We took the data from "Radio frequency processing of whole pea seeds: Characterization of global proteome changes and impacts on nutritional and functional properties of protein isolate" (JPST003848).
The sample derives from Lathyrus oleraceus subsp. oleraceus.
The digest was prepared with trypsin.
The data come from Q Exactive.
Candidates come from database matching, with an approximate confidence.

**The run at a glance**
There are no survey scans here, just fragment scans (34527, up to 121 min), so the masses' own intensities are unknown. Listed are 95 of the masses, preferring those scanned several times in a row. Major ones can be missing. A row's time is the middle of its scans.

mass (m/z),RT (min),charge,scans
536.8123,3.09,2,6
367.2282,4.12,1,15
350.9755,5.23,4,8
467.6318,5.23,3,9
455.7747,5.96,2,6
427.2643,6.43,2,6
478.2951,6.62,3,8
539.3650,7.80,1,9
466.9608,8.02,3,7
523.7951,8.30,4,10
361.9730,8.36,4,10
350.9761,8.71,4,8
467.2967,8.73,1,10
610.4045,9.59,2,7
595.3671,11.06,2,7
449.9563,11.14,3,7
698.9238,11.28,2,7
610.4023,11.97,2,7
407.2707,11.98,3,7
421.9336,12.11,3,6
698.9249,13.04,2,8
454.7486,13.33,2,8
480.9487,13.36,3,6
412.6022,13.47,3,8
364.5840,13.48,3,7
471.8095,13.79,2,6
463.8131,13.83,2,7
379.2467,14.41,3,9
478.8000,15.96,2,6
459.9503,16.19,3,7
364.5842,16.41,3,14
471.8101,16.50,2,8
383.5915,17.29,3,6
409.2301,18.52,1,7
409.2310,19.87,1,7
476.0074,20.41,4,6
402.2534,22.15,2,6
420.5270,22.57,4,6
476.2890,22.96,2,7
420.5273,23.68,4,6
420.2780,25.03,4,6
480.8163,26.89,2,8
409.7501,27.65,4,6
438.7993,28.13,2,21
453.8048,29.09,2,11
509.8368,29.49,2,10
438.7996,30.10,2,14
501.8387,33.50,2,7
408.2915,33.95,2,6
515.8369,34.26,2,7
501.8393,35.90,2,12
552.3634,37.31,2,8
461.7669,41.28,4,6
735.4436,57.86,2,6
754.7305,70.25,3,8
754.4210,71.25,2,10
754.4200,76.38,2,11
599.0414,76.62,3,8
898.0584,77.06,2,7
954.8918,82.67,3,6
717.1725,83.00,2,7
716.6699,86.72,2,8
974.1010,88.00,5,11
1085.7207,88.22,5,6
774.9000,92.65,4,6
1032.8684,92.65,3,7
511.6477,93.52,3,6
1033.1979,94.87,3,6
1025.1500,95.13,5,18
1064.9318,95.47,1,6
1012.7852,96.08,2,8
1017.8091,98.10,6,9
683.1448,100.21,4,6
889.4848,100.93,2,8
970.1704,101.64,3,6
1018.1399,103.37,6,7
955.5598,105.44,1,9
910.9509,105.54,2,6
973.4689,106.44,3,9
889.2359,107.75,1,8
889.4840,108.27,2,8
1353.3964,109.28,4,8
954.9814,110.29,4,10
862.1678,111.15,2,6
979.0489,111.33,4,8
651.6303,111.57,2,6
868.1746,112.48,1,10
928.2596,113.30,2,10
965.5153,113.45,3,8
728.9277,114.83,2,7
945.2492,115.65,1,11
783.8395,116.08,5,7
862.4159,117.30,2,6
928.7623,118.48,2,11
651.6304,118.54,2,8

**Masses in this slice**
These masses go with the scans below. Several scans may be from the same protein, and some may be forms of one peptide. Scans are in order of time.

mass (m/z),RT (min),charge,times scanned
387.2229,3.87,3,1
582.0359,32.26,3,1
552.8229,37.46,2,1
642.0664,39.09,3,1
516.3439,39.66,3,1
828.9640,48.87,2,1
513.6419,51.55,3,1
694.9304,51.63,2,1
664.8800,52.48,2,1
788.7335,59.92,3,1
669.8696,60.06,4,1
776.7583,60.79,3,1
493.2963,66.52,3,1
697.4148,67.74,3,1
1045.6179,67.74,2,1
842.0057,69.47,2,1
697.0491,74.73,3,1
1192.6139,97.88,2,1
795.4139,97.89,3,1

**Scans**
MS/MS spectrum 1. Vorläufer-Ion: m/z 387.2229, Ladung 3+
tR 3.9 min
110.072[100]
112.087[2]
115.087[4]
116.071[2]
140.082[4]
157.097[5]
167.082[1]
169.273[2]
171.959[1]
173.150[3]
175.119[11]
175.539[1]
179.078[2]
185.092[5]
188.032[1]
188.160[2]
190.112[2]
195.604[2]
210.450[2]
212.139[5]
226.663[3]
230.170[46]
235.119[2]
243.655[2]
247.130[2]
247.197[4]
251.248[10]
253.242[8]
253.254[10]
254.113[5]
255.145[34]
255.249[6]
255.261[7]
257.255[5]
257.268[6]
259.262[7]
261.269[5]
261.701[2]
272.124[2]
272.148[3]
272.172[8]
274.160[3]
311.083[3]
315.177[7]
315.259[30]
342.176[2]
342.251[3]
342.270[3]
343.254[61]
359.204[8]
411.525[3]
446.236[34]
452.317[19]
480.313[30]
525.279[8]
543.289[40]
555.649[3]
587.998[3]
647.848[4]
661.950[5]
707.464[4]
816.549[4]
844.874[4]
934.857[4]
Top candidate: (tmt)-IHHPSSPR (confidence 99%)
Protein: Universal stress protein phos34 (KIW84_044052, A0A9D5ASI6)
Peak assignments: 175.119: y1 | 272.172: y2 | 359.204: y3 | 446.236: y4 | 543.289: y5 | 272.148: y5^2+ | 343.254: b1 | 480.313: b2 | 255.145: y2-17 | 342.176: y3-17 | 525.279: y5-18 | 315.259: a1 | 452.317: a2 | 157.097: int PS-28 | 167.082: int PS-18 | 185.092: int PS | 235.119: int HP | 254.113: int PSS-18 | 272.124: int PSS | 110.072: immonium H | 112.087: immonium R-17 | 230.170: tag ion

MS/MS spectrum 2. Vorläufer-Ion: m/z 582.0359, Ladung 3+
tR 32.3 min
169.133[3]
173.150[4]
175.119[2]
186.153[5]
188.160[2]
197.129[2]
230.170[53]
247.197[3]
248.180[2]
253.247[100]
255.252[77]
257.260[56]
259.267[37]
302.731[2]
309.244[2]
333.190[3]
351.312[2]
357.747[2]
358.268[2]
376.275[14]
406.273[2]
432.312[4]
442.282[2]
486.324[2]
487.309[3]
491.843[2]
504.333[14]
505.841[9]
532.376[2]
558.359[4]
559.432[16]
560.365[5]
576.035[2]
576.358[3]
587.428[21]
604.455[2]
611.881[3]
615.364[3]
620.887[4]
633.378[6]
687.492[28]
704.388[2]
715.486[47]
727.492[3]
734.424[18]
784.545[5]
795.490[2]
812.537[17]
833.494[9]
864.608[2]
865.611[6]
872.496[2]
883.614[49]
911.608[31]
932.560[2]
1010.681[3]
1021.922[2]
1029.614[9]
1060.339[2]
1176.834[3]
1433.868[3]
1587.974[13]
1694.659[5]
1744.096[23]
Top candidate: (tmt)-K(tmt)QPVVTEQK(tmt) (confidence 99%)
Protein: COP9 signalosome complex subunit 8 (KIW84_015797, A0A9D5H172)
Peak assignments: 376.275: y1 | 504.333: y2 | 633.378: y3 | 734.424: y4 | 833.494: y5 | 932.560: y6 | 1029.614: y7 | 587.428: b1 | 715.486: b2 | 812.537: b3 | 911.608: b4 | 1010.681: b5 | 505.841: b5^2+ | 620.887: b7^2+ | 358.268: y1-18 | 486.324: y2-18 | 487.309: y2-17 | 615.364: y3-18 | 611.881: b7-18^2+ | 559.432: a1 | 687.492: a2 | 784.545: a3 | 883.614: a4 | 576.035: precursor-18^3+ | 576.358: precursor-17^3+ | 1744.096: precursor | 230.170: tag ion

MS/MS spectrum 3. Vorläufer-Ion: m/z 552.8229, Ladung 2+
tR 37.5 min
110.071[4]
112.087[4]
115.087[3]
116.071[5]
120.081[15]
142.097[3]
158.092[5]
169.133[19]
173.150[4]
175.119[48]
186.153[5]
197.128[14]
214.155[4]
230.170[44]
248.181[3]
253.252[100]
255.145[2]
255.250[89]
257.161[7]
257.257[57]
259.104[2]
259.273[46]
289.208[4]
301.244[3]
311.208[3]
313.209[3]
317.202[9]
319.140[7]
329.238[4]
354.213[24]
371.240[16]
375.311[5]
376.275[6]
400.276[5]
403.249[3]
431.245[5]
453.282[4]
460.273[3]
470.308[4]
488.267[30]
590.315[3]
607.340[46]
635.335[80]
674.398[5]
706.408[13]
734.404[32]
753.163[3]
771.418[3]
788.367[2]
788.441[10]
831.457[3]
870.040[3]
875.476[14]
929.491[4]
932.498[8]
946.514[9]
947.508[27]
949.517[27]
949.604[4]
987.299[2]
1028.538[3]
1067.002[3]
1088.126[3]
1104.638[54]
Top candidate: (tmt)-SNGFVPVR (confidence 99%)
Protein: N-acyl-aliphatic-L-amino acid amidohydrolase (KIW84_022447, A0A9D4YAH0)
Peak assignments: 175.119: y1 | 371.240: y3 | 470.308: y4 | 674.398: y6 | 788.441: y7 | 317.202: b1 | 431.245: b2 | 488.267: b3 | 635.335: b4 | 734.404: b5 | 831.457: b6 | 158.092: y1-17 | 257.161: y2-17 | 354.213: y3-17 | 453.282: y4-17 | 771.418: y7-17 | 289.208: a1 | 403.249: a2 | 460.273: a3 | 607.340: a4 | 706.408: a5 | 1104.638: precursor | 319.140: int NGF | 112.087: immonium R-17 | 120.081: immonium F | 230.170: tag ion

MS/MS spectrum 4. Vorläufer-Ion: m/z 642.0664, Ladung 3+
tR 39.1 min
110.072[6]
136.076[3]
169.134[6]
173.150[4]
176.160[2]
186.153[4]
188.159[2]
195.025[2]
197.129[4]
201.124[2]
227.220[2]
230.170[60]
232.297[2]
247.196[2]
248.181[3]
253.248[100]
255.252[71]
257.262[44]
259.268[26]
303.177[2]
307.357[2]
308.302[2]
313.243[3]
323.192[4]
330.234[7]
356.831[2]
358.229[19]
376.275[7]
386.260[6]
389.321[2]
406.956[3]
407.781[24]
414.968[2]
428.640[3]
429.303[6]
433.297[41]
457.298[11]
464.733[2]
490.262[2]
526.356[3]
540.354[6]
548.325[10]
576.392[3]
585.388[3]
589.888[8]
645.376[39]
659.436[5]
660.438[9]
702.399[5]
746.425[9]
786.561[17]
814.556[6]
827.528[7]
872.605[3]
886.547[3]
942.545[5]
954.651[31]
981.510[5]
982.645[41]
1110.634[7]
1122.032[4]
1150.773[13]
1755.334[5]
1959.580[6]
Top candidate: (tmt)-QVK(tmt)PAPVTPDGK(tmt) (confidence 99%)
Protein: Uncharacterized protein (KIW84_030090, A0A9D5AYX4)
Peak assignments: 376.275: y1 | 433.297: y2 | 548.325: y3 | 645.376: y4 | 323.192: y4^2+ | 746.425: y5 | 942.545: y7 | 1110.634: y9 | 358.229: b1 | 457.298: b2 | 814.556: b3 | 407.781: b3^2+ | 982.645: b5 | 540.354: b6^2+ | 589.888: b7^2+ | 330.234: a1 | 429.303: a2 | 786.561: a3 | 954.651: a5 | 526.356: int K(tmt)PA | 230.170: tag ion

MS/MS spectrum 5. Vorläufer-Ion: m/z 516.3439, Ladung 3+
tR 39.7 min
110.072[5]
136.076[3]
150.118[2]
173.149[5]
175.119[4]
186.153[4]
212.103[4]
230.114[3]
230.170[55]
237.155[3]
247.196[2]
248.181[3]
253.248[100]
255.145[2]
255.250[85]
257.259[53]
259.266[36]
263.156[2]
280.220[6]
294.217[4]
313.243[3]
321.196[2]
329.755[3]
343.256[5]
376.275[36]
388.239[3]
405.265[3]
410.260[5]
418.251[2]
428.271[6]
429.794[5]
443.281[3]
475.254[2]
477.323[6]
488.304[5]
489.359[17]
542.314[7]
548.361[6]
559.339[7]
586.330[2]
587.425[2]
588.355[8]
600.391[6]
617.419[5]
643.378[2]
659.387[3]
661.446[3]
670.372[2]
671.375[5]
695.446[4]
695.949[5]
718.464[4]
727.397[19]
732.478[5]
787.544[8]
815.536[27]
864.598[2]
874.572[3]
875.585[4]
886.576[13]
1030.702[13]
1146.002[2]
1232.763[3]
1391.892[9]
Top candidate: (tmt)-K(tmt)VEALATK(tmt) (confidence 99%)
Protein: Serine hydroxymethyltransferase (KIW84_015154, A0A9D5H0J0)
Peak assignments: 376.275: y1 | 477.323: y2 | 548.361: y3 | 661.446: y4 | 732.478: y5 | 587.425: b1 | 294.217: b1^2+ | 815.536: b3 | 886.576: b4 | 787.544: a3 | 230.170: tag ion

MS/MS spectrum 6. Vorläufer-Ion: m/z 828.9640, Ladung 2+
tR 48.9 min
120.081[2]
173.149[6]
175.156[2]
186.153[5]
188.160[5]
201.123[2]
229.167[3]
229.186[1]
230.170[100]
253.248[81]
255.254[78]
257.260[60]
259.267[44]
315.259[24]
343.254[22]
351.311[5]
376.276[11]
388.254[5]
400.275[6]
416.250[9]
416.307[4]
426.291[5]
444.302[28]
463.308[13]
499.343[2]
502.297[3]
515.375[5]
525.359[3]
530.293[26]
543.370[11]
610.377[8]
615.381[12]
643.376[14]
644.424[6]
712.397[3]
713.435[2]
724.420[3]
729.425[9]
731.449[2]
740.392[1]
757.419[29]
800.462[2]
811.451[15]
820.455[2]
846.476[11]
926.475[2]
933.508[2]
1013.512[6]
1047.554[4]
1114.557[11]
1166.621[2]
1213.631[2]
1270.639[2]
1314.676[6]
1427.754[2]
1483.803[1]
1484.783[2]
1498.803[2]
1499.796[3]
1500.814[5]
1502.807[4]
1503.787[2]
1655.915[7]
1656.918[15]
Top candidate: (tmt)-ITVTSDSNFSK(tmt) (confidence 99%)
Protein: 60S ribosomal protein L22B (KIW84_030554, A0A9D4XTF6)
Peak assignments: 376.276: y1 | 463.308: y2 | 610.377: y3 | 724.420: y4 | 811.451: y5 | 926.475: y6 | 1013.512: y7 | 1114.557: y8 | 1213.631: y9 | 1314.676: y10 | 343.254: b1 | 444.302: b2 | 543.370: b3 | 644.424: b4 | 731.449: b5 | 846.476: b6 | 933.508: b7 | 1047.554: b8 | 426.291: b2-18 | 525.359: b3-18 | 713.435: b5-18 | 315.259: a1 | 416.307: a2 | 515.375: a3 | 820.455: precursor-17^2+ | 1656.918: precursor | 120.081: immonium F | 230.170: tag ion

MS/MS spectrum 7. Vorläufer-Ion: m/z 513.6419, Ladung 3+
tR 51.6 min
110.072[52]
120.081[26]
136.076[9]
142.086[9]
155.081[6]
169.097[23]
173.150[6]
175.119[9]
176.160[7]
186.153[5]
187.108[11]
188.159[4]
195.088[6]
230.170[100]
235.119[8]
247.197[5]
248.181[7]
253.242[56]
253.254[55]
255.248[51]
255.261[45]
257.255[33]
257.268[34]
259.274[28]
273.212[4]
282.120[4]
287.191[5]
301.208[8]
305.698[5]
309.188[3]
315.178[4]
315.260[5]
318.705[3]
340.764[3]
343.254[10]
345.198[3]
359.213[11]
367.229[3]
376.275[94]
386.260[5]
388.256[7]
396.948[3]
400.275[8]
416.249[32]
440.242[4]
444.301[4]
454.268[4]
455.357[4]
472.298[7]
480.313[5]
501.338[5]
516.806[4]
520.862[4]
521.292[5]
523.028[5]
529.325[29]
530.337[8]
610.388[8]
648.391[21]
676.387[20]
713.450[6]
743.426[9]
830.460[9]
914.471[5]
Top candidate: (tmt)-ELGFPGVPHK(tmt) (confidence 80%); alternatively something else (confidence 20%)
Protein: FACT complex subunit (KIW84_054110, A0A9D4WS78), if the peptide is right
Peak assignments: 376.275: y1 | 610.388: y3 | 305.698: y3^2+ | 359.213: b1 | 472.298: b2 | 676.387: b4 | 830.460: b6 | 444.301: a2 | 648.391: a4 | 110.072: immonium H | 120.081: immonium F | 230.170: tag ion

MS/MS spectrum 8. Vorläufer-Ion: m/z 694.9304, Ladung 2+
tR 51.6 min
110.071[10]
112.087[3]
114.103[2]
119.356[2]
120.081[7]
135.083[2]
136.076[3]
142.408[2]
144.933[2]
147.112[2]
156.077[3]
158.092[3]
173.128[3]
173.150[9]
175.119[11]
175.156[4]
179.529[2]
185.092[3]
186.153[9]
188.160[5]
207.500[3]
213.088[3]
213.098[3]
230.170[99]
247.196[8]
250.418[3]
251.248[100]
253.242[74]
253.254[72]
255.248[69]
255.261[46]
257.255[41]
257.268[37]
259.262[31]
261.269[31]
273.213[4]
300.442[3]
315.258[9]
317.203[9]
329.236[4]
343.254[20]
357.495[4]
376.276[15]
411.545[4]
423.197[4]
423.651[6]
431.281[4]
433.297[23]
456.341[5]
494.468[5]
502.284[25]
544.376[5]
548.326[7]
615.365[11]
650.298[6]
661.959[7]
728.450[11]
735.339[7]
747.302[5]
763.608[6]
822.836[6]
Top candidate: (tmt)-SANLLIDGK(tmt) (confidence 85%); alternatively something else (confidence 15%)
Protein: a variant or close relative of Nucleolar protein 5-1 (KIW84_025342, A0A9D5B8V1)
Peak assignments: 376.276: y1 | 433.297: y2 | 548.326: y3 | 317.203: b1 | 502.284: b3 | 615.365: b4 | 728.450: b5 | 230.170: tag ion

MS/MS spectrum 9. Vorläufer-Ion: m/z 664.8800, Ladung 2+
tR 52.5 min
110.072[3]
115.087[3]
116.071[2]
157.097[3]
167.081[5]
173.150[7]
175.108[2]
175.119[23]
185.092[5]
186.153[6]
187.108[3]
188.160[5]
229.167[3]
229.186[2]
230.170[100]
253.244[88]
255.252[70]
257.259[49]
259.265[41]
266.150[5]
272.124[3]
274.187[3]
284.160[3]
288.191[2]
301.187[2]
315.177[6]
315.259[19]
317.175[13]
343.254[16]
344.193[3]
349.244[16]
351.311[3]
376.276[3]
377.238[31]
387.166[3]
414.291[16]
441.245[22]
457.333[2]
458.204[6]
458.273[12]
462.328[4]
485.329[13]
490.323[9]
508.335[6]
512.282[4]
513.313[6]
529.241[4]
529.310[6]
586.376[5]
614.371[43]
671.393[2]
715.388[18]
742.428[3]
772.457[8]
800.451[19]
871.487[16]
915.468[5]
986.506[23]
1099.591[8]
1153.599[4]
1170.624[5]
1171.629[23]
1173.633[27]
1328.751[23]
Top candidate: (tmt)-IAAEWAPSVR (confidence 99%)
Protein: N-acyl-aliphatic-L-amino acid amidohydrolase (KIW84_022447, A0A9D4YAH0)
Peak assignments: 175.119: y1 | 274.187: y2 | 458.273: y4 | 529.310: y5 | 715.388: y6 | 915.468: y8 | 986.506: y9 | 343.254: b1 | 414.291: b2 | 485.329: b3 | 614.371: b4 | 800.451: b5 | 871.487: b6 | 344.193: y3-17 | 441.245: y4-17 | 512.282: y5-17 | 315.259: a1 | 457.333: a3 | 586.376: a4 | 772.457: a5 | 1328.751: precursor | 266.150: int PSV-18 | 272.124: int AAE | 284.160: int PSV | 387.166: int AEW | 458.204: int AAEW | 230.170: tag ion

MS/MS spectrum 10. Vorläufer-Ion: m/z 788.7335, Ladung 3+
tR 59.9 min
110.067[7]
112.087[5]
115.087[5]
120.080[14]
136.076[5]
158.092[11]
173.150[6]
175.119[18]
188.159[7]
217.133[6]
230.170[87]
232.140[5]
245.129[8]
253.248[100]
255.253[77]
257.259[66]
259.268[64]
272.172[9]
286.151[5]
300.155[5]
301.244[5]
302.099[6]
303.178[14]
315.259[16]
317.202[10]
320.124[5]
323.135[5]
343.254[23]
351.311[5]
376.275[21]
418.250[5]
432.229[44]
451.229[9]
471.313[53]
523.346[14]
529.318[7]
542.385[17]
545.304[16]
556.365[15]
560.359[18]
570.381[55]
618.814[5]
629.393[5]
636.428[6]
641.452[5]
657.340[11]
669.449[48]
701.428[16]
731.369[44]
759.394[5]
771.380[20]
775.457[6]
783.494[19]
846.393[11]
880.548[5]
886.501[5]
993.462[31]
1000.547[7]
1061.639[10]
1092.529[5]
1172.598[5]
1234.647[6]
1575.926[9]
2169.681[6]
Top candidate: unassigned

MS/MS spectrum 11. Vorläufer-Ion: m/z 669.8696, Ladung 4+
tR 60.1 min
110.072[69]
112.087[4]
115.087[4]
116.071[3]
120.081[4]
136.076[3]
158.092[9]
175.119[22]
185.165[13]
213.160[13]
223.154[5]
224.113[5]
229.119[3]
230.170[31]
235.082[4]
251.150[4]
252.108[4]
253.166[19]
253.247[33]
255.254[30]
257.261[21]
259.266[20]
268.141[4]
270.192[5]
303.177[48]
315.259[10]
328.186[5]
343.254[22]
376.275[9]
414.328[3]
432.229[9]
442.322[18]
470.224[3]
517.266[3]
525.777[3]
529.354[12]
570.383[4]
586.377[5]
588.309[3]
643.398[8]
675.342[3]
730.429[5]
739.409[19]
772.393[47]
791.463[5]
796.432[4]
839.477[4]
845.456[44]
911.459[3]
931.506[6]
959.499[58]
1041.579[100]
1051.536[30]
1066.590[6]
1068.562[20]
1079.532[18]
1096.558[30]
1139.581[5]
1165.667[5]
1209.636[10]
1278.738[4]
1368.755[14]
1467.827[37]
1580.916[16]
Top candidate: (tmt)-LVSGGSDNHLVLVDLRPSGIDGAR (confidence 99%)
Protein: Serine hydroxymethyltransferase (KIW84_015154, A0A9D5H0J0)
Peak assignments: 175.119: y1 | 303.177: y3 | 588.309: y6 | 675.342: y7 | 772.393: y8 | 1041.579: y10 | 1368.755: y13 | 1467.827: y14 | 1580.916: y15 | 343.254: b1 | 442.322: b2 | 529.354: b3 | 586.377: b4 | 643.398: b5 | 730.429: b6 | 845.456: b7 | 959.499: b8 | 1096.558: b9 | 1209.636: b10 | 158.092: y1-17 | 1139.581: y11-17 | 1079.532: b9-17 | 315.259: a1 | 414.328: a2 | 931.506: a8 | 1068.562: a9 | 185.165: int LV-28 | 213.160: int LV | 223.154: int HL-28 | 224.113: int NH-28 | 229.119: int DL | 251.150: int HL | 252.108: int NH | 270.192: int LR | 328.186: int LVD | 470.224: int PSGID | 110.072: immonium H | 112.087: immonium R-17 | 230.170: tag ion

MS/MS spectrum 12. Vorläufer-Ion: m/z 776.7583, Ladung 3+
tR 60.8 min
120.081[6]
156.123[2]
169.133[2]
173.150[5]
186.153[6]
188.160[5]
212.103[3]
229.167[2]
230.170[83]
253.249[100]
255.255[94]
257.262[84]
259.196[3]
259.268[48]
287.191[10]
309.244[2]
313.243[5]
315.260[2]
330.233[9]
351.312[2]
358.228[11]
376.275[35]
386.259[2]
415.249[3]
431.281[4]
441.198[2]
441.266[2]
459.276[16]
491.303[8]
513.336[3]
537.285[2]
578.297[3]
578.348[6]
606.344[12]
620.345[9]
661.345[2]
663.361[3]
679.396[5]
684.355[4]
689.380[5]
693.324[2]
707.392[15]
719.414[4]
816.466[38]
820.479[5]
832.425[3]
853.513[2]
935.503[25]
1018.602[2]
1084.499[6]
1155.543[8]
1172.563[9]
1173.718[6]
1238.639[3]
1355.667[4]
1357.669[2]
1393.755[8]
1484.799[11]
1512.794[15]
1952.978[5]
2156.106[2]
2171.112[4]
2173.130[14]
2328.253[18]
Top candidate: [+229.1629]-GATFTIDC[+45.9877]AK[+229.1629]PVEDK[+229.1629] (confidence 90%)
Protein: 60S ribosomal protein L22B (KIW84_030554, A0A9D4XTF6)
Peak assignments: 376.275: y1 | 491.303: y2 | 620.345: y3 | 719.414: y4 | 816.466: y5 | 1173.718: y6 | 1393.755: y8 | 287.191: b1 | 358.228: b2 | 459.276: b3 | 606.344: b4 | 707.392: b5 | 820.479: b6 | 935.503: b7 | 1084.499: b8 | 1155.543: b9 | 1512.794: b10 | 1952.978: b14 | 441.266: b3-18 | 689.380: b5-18 | 259.196: a1 | 330.233: a2 | 431.281: a3 | 578.348: a4 | 679.396: a5 | 1484.799: a10 | 2328.253: precursor | 441.198: int PVED | 578.297: int C[+45.9877]AK[+229.1629] | 693.324: int DC[+45.9877]AK[+229.1629] | 120.081: immonium F | 230.170: tag ion

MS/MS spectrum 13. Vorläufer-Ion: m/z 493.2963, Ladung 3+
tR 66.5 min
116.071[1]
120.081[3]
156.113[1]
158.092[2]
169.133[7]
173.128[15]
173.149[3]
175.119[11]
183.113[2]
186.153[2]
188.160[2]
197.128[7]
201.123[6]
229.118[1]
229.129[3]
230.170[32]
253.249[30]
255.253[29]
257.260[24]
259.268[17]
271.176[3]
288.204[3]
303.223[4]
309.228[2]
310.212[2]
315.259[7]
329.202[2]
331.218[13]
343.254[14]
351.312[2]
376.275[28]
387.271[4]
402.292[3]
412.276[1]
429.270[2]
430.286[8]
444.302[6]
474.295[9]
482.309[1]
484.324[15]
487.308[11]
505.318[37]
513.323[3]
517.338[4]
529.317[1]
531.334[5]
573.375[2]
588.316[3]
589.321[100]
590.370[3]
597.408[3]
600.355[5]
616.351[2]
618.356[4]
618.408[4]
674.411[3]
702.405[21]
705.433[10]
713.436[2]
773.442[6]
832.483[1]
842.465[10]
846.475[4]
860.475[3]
Top candidate: (tmt)-IMDIASLEK(tmt) (confidence 99%)
Protein: 60S ribosomal protein L22B (KIW84_030554, A0A9D4XTF6)
Peak assignments: 376.275: y1 | 505.318: y2 | 618.408: y3 | 705.433: y4 | 343.254: b1 | 474.295: b2 | 589.321: b3 | 702.405: b4 | 773.442: b5 | 860.475: b6 | 487.308: y2-18 | 842.465: b6-18 | 315.259: a1 | 674.411: a4 | 832.483: a6 | 173.128: int SL-28 | 183.113: int SL-18 | 201.123: int SL | 229.118: int DI | 230.170: tag ion

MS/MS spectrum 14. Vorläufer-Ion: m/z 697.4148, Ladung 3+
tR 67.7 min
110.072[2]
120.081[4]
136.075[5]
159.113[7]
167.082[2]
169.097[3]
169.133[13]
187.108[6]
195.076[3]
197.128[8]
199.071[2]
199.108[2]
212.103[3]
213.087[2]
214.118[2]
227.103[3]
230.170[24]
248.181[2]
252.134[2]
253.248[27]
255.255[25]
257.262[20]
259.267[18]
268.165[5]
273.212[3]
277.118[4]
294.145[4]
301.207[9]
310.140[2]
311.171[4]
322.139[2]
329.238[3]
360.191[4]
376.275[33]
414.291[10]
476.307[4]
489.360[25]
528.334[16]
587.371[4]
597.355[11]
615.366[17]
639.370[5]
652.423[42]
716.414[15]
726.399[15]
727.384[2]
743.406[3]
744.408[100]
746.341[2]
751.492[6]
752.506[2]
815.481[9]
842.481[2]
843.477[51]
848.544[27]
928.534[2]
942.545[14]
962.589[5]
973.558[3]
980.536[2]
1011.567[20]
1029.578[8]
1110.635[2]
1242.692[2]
Top candidate: (tmt)-ALNSEVVSVNPVYLK(tmt) (confidence 99%)
Protein: N-acyl-aliphatic-L-amino acid amidohydrolase (KIW84_022447, A0A9D4YAH0)
Peak assignments: 376.275: y1 | 489.360: y2 | 652.423: y3 | 751.492: y4 | 848.544: y5 | 962.589: y6 | 301.207: b1 | 414.291: b2 | 528.334: b3 | 615.366: b4 | 744.408: b5 | 843.477: b6 | 942.545: b7 | 1029.578: b8 | 1242.692: b10 | 597.355: b4-18 | 726.399: b5-18 | 727.384: b5-17 | 1011.567: b8-18 | 1110.635: b9-18 | 273.212: a1 | 587.371: a4 | 716.414: a5 | 815.481: a6 | 159.113: int VS-28 | 169.097: int VS-18 | 169.133: int PV-28 | 187.108: int VS | 197.128: int PV | 212.103: int NP | 214.118: int VN | 311.171: int VNP | 360.191: int PVY | 136.075: immonium Y | 230.170: tag ion

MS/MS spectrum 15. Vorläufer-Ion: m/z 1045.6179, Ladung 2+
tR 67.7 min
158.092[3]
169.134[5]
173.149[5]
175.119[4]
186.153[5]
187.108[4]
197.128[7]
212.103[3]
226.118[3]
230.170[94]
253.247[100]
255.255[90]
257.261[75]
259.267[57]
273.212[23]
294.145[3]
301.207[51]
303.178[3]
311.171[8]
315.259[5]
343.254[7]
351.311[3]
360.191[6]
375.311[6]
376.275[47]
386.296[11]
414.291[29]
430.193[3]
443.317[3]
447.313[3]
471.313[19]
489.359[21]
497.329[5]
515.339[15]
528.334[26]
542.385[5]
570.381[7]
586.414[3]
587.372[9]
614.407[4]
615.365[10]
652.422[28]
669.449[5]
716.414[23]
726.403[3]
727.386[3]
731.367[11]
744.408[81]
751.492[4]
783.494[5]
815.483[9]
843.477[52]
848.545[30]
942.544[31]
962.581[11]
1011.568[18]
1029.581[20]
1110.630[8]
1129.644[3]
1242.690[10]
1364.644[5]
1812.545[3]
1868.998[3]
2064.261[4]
Same neutral mass as scan 14, in a different charge state and at about the same time. Recurring here: that scan's b8, b10, y1, y2, y3, y4, y5 and y6.
Top candidate: (tmt)-ALNSEVVSVNPVYLK(tmt) (confidence 99%)
Protein: N-acyl-aliphatic-L-amino acid amidohydrolase (KIW84_022447, A0A9D4YAH0)
Peak assignments: 376.275: y1 | 489.359: y2 | 652.422: y3 | 751.492: y4 | 848.545: y5 | 962.581: y6 | 301.207: b1 | 414.291: b2 | 528.334: b3 | 615.365: b4 | 744.408: b5 | 843.477: b6 | 942.544: b7 | 1029.581: b8 | 1242.690: b10 | 726.403: b5-18 | 727.386: b5-17 | 1011.568: b8-18 | 1110.630: b9-18 | 273.212: a1 | 386.296: a2 | 587.372: a4 | 716.414: a5 | 815.483: a6 | 169.134: int PV-28 | 187.108: int VS | 197.128: int PV | 212.103: int NP | 311.171: int VNP | 360.191: int PVY | 430.193: int NSEV | 230.170: tag ion

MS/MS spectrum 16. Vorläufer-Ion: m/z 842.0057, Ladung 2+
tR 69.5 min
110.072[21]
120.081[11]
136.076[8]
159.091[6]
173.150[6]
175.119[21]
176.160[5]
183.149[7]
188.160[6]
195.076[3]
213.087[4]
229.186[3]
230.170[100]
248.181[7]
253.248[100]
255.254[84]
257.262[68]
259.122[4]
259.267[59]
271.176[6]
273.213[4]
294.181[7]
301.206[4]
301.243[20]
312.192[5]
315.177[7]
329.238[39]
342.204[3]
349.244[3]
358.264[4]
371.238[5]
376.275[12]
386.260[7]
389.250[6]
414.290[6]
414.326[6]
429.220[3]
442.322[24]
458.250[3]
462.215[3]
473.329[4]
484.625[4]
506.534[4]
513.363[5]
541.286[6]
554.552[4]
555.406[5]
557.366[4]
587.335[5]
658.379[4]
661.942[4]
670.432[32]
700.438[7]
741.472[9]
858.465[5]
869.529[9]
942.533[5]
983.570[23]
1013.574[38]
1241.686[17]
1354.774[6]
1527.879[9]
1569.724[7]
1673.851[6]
Top candidate: (tmt)-VLLDAAGNPITTLR (confidence 99%)
Protein: Protein LURP-one-related 15 (KIW84_034029, A0A9D4XXH1)
Peak assignments: 175.119: y1 | 389.250: y3 | 700.438: y6 | 942.533: y9 | 1013.574: y10 | 1241.686: y12 | 1354.774: y13 | 329.238: b1 | 442.322: b2 | 555.406: b3 | 670.432: b4 | 741.472: b5 | 869.529: b7 | 983.570: b8 | 271.176: y2-17 | 371.238: y3-18 | 301.243: a1 | 414.326: a2 | 294.181: int PIT-18 | 312.192: int PIT | 342.204: int LLD | 230.170: tag ion

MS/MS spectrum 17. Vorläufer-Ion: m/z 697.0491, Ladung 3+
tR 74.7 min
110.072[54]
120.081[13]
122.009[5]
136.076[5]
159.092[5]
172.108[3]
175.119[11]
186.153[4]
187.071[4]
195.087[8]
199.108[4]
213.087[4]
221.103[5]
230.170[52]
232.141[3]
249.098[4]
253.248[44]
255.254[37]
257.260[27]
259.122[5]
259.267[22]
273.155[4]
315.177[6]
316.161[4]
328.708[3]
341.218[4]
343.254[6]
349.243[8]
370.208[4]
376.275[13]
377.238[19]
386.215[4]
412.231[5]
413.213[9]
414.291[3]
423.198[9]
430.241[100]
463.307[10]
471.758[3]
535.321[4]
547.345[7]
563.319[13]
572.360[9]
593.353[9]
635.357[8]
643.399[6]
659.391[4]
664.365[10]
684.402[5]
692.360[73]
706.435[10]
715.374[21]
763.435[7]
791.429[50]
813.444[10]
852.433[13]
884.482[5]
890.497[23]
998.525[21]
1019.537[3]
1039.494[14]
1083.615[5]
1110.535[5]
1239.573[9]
Top candidate: no peptide assigned

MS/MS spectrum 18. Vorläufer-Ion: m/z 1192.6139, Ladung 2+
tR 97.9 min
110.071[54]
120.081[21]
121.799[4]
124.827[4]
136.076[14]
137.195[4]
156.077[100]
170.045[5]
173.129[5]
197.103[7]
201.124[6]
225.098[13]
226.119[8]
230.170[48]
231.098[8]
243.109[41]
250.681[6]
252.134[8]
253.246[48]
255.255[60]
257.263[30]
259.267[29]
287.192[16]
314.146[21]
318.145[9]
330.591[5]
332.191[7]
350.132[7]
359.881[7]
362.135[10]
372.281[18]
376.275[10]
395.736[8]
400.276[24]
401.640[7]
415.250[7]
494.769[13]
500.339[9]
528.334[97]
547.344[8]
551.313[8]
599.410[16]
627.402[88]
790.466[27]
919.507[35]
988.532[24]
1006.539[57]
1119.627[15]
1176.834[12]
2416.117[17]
Top candidate: (tmt)-GIQVYESLISSLSSFTEASH (confidence 99%)
Protein: N-acyl-aliphatic-L-amino acid amidohydrolase (KIW84_022447, A0A9D4YAH0)
Peak assignments: 156.077: y1 | 243.109: y2 | 314.146: y3 | 287.192: b1 | 400.276: b2 | 528.334: b3 | 627.402: b4 | 790.466: b5 | 919.507: b6 | 1006.539: b7 | 1119.627: b8 | 225.098: y2-18 | 988.532: b7-18 | 372.281: a2 | 500.339: a3 | 599.410: a4 | 173.129: int SL-28 | 201.124: int SL | 231.098: int TE | 110.071: immonium H | 120.081: immonium F | 136.076: immonium Y | 230.170: tag ion

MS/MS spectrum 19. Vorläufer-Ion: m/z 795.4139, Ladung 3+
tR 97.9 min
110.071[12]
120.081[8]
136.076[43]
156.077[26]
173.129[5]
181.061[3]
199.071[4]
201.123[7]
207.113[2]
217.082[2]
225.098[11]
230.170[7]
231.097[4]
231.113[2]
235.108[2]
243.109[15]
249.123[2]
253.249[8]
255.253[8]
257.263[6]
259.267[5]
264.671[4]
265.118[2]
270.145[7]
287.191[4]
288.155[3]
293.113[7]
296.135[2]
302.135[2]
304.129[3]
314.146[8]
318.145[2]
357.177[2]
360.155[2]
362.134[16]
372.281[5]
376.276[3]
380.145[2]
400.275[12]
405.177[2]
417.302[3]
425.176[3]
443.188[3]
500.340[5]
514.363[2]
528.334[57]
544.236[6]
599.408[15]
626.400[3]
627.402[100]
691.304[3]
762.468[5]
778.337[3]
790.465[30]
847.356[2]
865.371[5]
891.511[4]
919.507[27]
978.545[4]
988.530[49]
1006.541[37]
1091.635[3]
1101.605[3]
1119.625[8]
The same neutral mass as scan 18, at another charge and at about the same time. Shared peaks include that scan's b4, b5, b6, b7, b8, y1, y2 and y3.
Top candidate: (tmt)-GIQVYESLISSLSSFTEASH (confidence 99%)
Protein: N-acyl-aliphatic-L-amino acid amidohydrolase (KIW84_022447, A0A9D4YAH0)
Peak assignments: 156.077: y1 | 243.109: y2 | 314.146: y3 | 443.188: y4 | 544.236: y5 | 691.304: y6 | 778.337: y7 | 865.371: y8 | 287.191: b1 | 400.275: b2 | 528.334: b3 | 627.402: b4 | 790.465: b5 | 919.507: b6 | 1006.541: b7 | 1119.625: b8 | 225.098: y2-18 | 296.135: y3-18 | 425.176: y4-18 | 847.356: y8-18 | 988.530: b7-18 | 1101.605: b8-18 | 372.281: a2 | 500.340: a3 | 599.408: a4 | 762.468: a5 | 891.511: a6 | 978.545: a7 | 1091.635: a8 | 173.129: int SL-28 | 199.071: int ES-18 | 201.123: int SL | 207.113: int SF-28 | 217.082: int ES | 231.097: int TE | 231.113: int FT-18 | 235.108: int SF | 249.123: int FT | 265.118: int YE-28 | 270.145: int ISS-18 | 288.155: int ISS | 293.113: int YE | 302.135: int TEA | 362.134: int YES-18 | 380.145: int YES | 110.071: immonium H | 120.081: immonium F | 136.076: immonium Y | 230.170: tag ion

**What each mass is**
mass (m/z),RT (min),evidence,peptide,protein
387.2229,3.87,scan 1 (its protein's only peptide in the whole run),(tmt)-IHHPSSPR,Universal stress protein phos34 (A0A9D5ASI6) (rests on one peptide)
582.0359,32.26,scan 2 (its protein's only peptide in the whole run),(tmt)-K(tmt)QPVVTEQK(tmt),COP9 signalosome complex subunit 8 (A0A9D5H172) (rests on one peptide)
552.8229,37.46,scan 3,(tmt)-SNGFVPVR,N-acyl-aliphatic-L-amino acid amidohydrolase (A0A9D4YAH0)
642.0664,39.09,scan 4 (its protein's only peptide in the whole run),(tmt)-QVK(tmt)PAPVTPDGK(tmt),Uncharacterized protein (A0A9D5AYX4) (rests on one peptide)
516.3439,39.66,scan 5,(tmt)-K(tmt)VEALATK(tmt),Serine hydroxymethyltransferase (A0A9D5H0J0)
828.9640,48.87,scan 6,(tmt)-ITVTSDSNFSK(tmt),60S ribosomal protein L22B (A0A9D4XTF6)
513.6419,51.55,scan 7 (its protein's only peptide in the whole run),(tmt)-ELGFPGVPHK(tmt) (uncertain),"FACT complex subunit (A0A9D4WS78), if the peptide is right (rests on one peptide)"
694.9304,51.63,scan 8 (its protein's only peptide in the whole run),(tmt)-SANLLIDGK(tmt),a variant or close relative of Nucleolar protein 5-1 (A0A9D5B8V1) (rests on one peptide)
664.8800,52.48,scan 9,(tmt)-IAAEWAPSVR,N-acyl-aliphatic-L-amino acid amidohydrolase (A0A9D4YAH0)
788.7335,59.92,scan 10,unknown,-
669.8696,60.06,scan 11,(tmt)-LVSGGSDNHLVLVDLRPSGIDGAR,Serine hydroxymethyltransferase (A0A9D5H0J0)
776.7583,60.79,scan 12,[+229.1629]-GATFTIDC[+45.9877]AK[+229.1629]PVEDK[+229.1629],60S ribosomal protein L22B (A0A9D4XTF6)
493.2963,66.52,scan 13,(tmt)-IMDIASLEK(tmt),60S ribosomal protein L22B (A0A9D4XTF6)
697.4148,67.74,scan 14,(tmt)-ALNSEVVSVNPVYLK(tmt),N-acyl-aliphatic-L-amino acid amidohydrolase (A0A9D4YAH0)
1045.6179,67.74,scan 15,(tmt)-ALNSEVVSVNPVYLK(tmt),N-acyl-aliphatic-L-amino acid amidohydrolase (A0A9D4YAH0)
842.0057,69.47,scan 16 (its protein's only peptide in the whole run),(tmt)-VLLDAAGNPITTLR,Protein LURP-one-related 15 (A0A9D4XXH1) (rests on one peptide)
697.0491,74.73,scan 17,unknown,-
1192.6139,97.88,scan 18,(tmt)-GIQVYESLISSLSSFTEASH,N-acyl-aliphatic-L-amino acid amidohydrolase (A0A9D4YAH0)
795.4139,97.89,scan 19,(tmt)-GIQVYESLISSLSSFTEASH,N-acyl-aliphatic-L-amino acid amidohydrolase (A0A9D4YAH0)

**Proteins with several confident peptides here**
- Scans 3, 9, 14, 15, 18 and 19: 4 peptides of N-acyl-aliphatic-L-amino acid amidohydrolase (KIW84_022447, A0A9D4YAH0). These scans cover residues 174-181, 286-300, 339-348 and 443-462 of its 462 residues.
- Scans 5 and 11: 2 peptides of Serine hydroxymethyltransferase (KIW84_015154, A0A9D5H0J0). These scans cover residues 386-409 and 505-512 of its 518 residues.
- Scans 6, 12 and 13: 3 peptides of 60S ribosomal protein L22B (KIW84_030554, A0A9D4XTF6). These scans cover residues 15-38 and 66-76 of its 124 residues.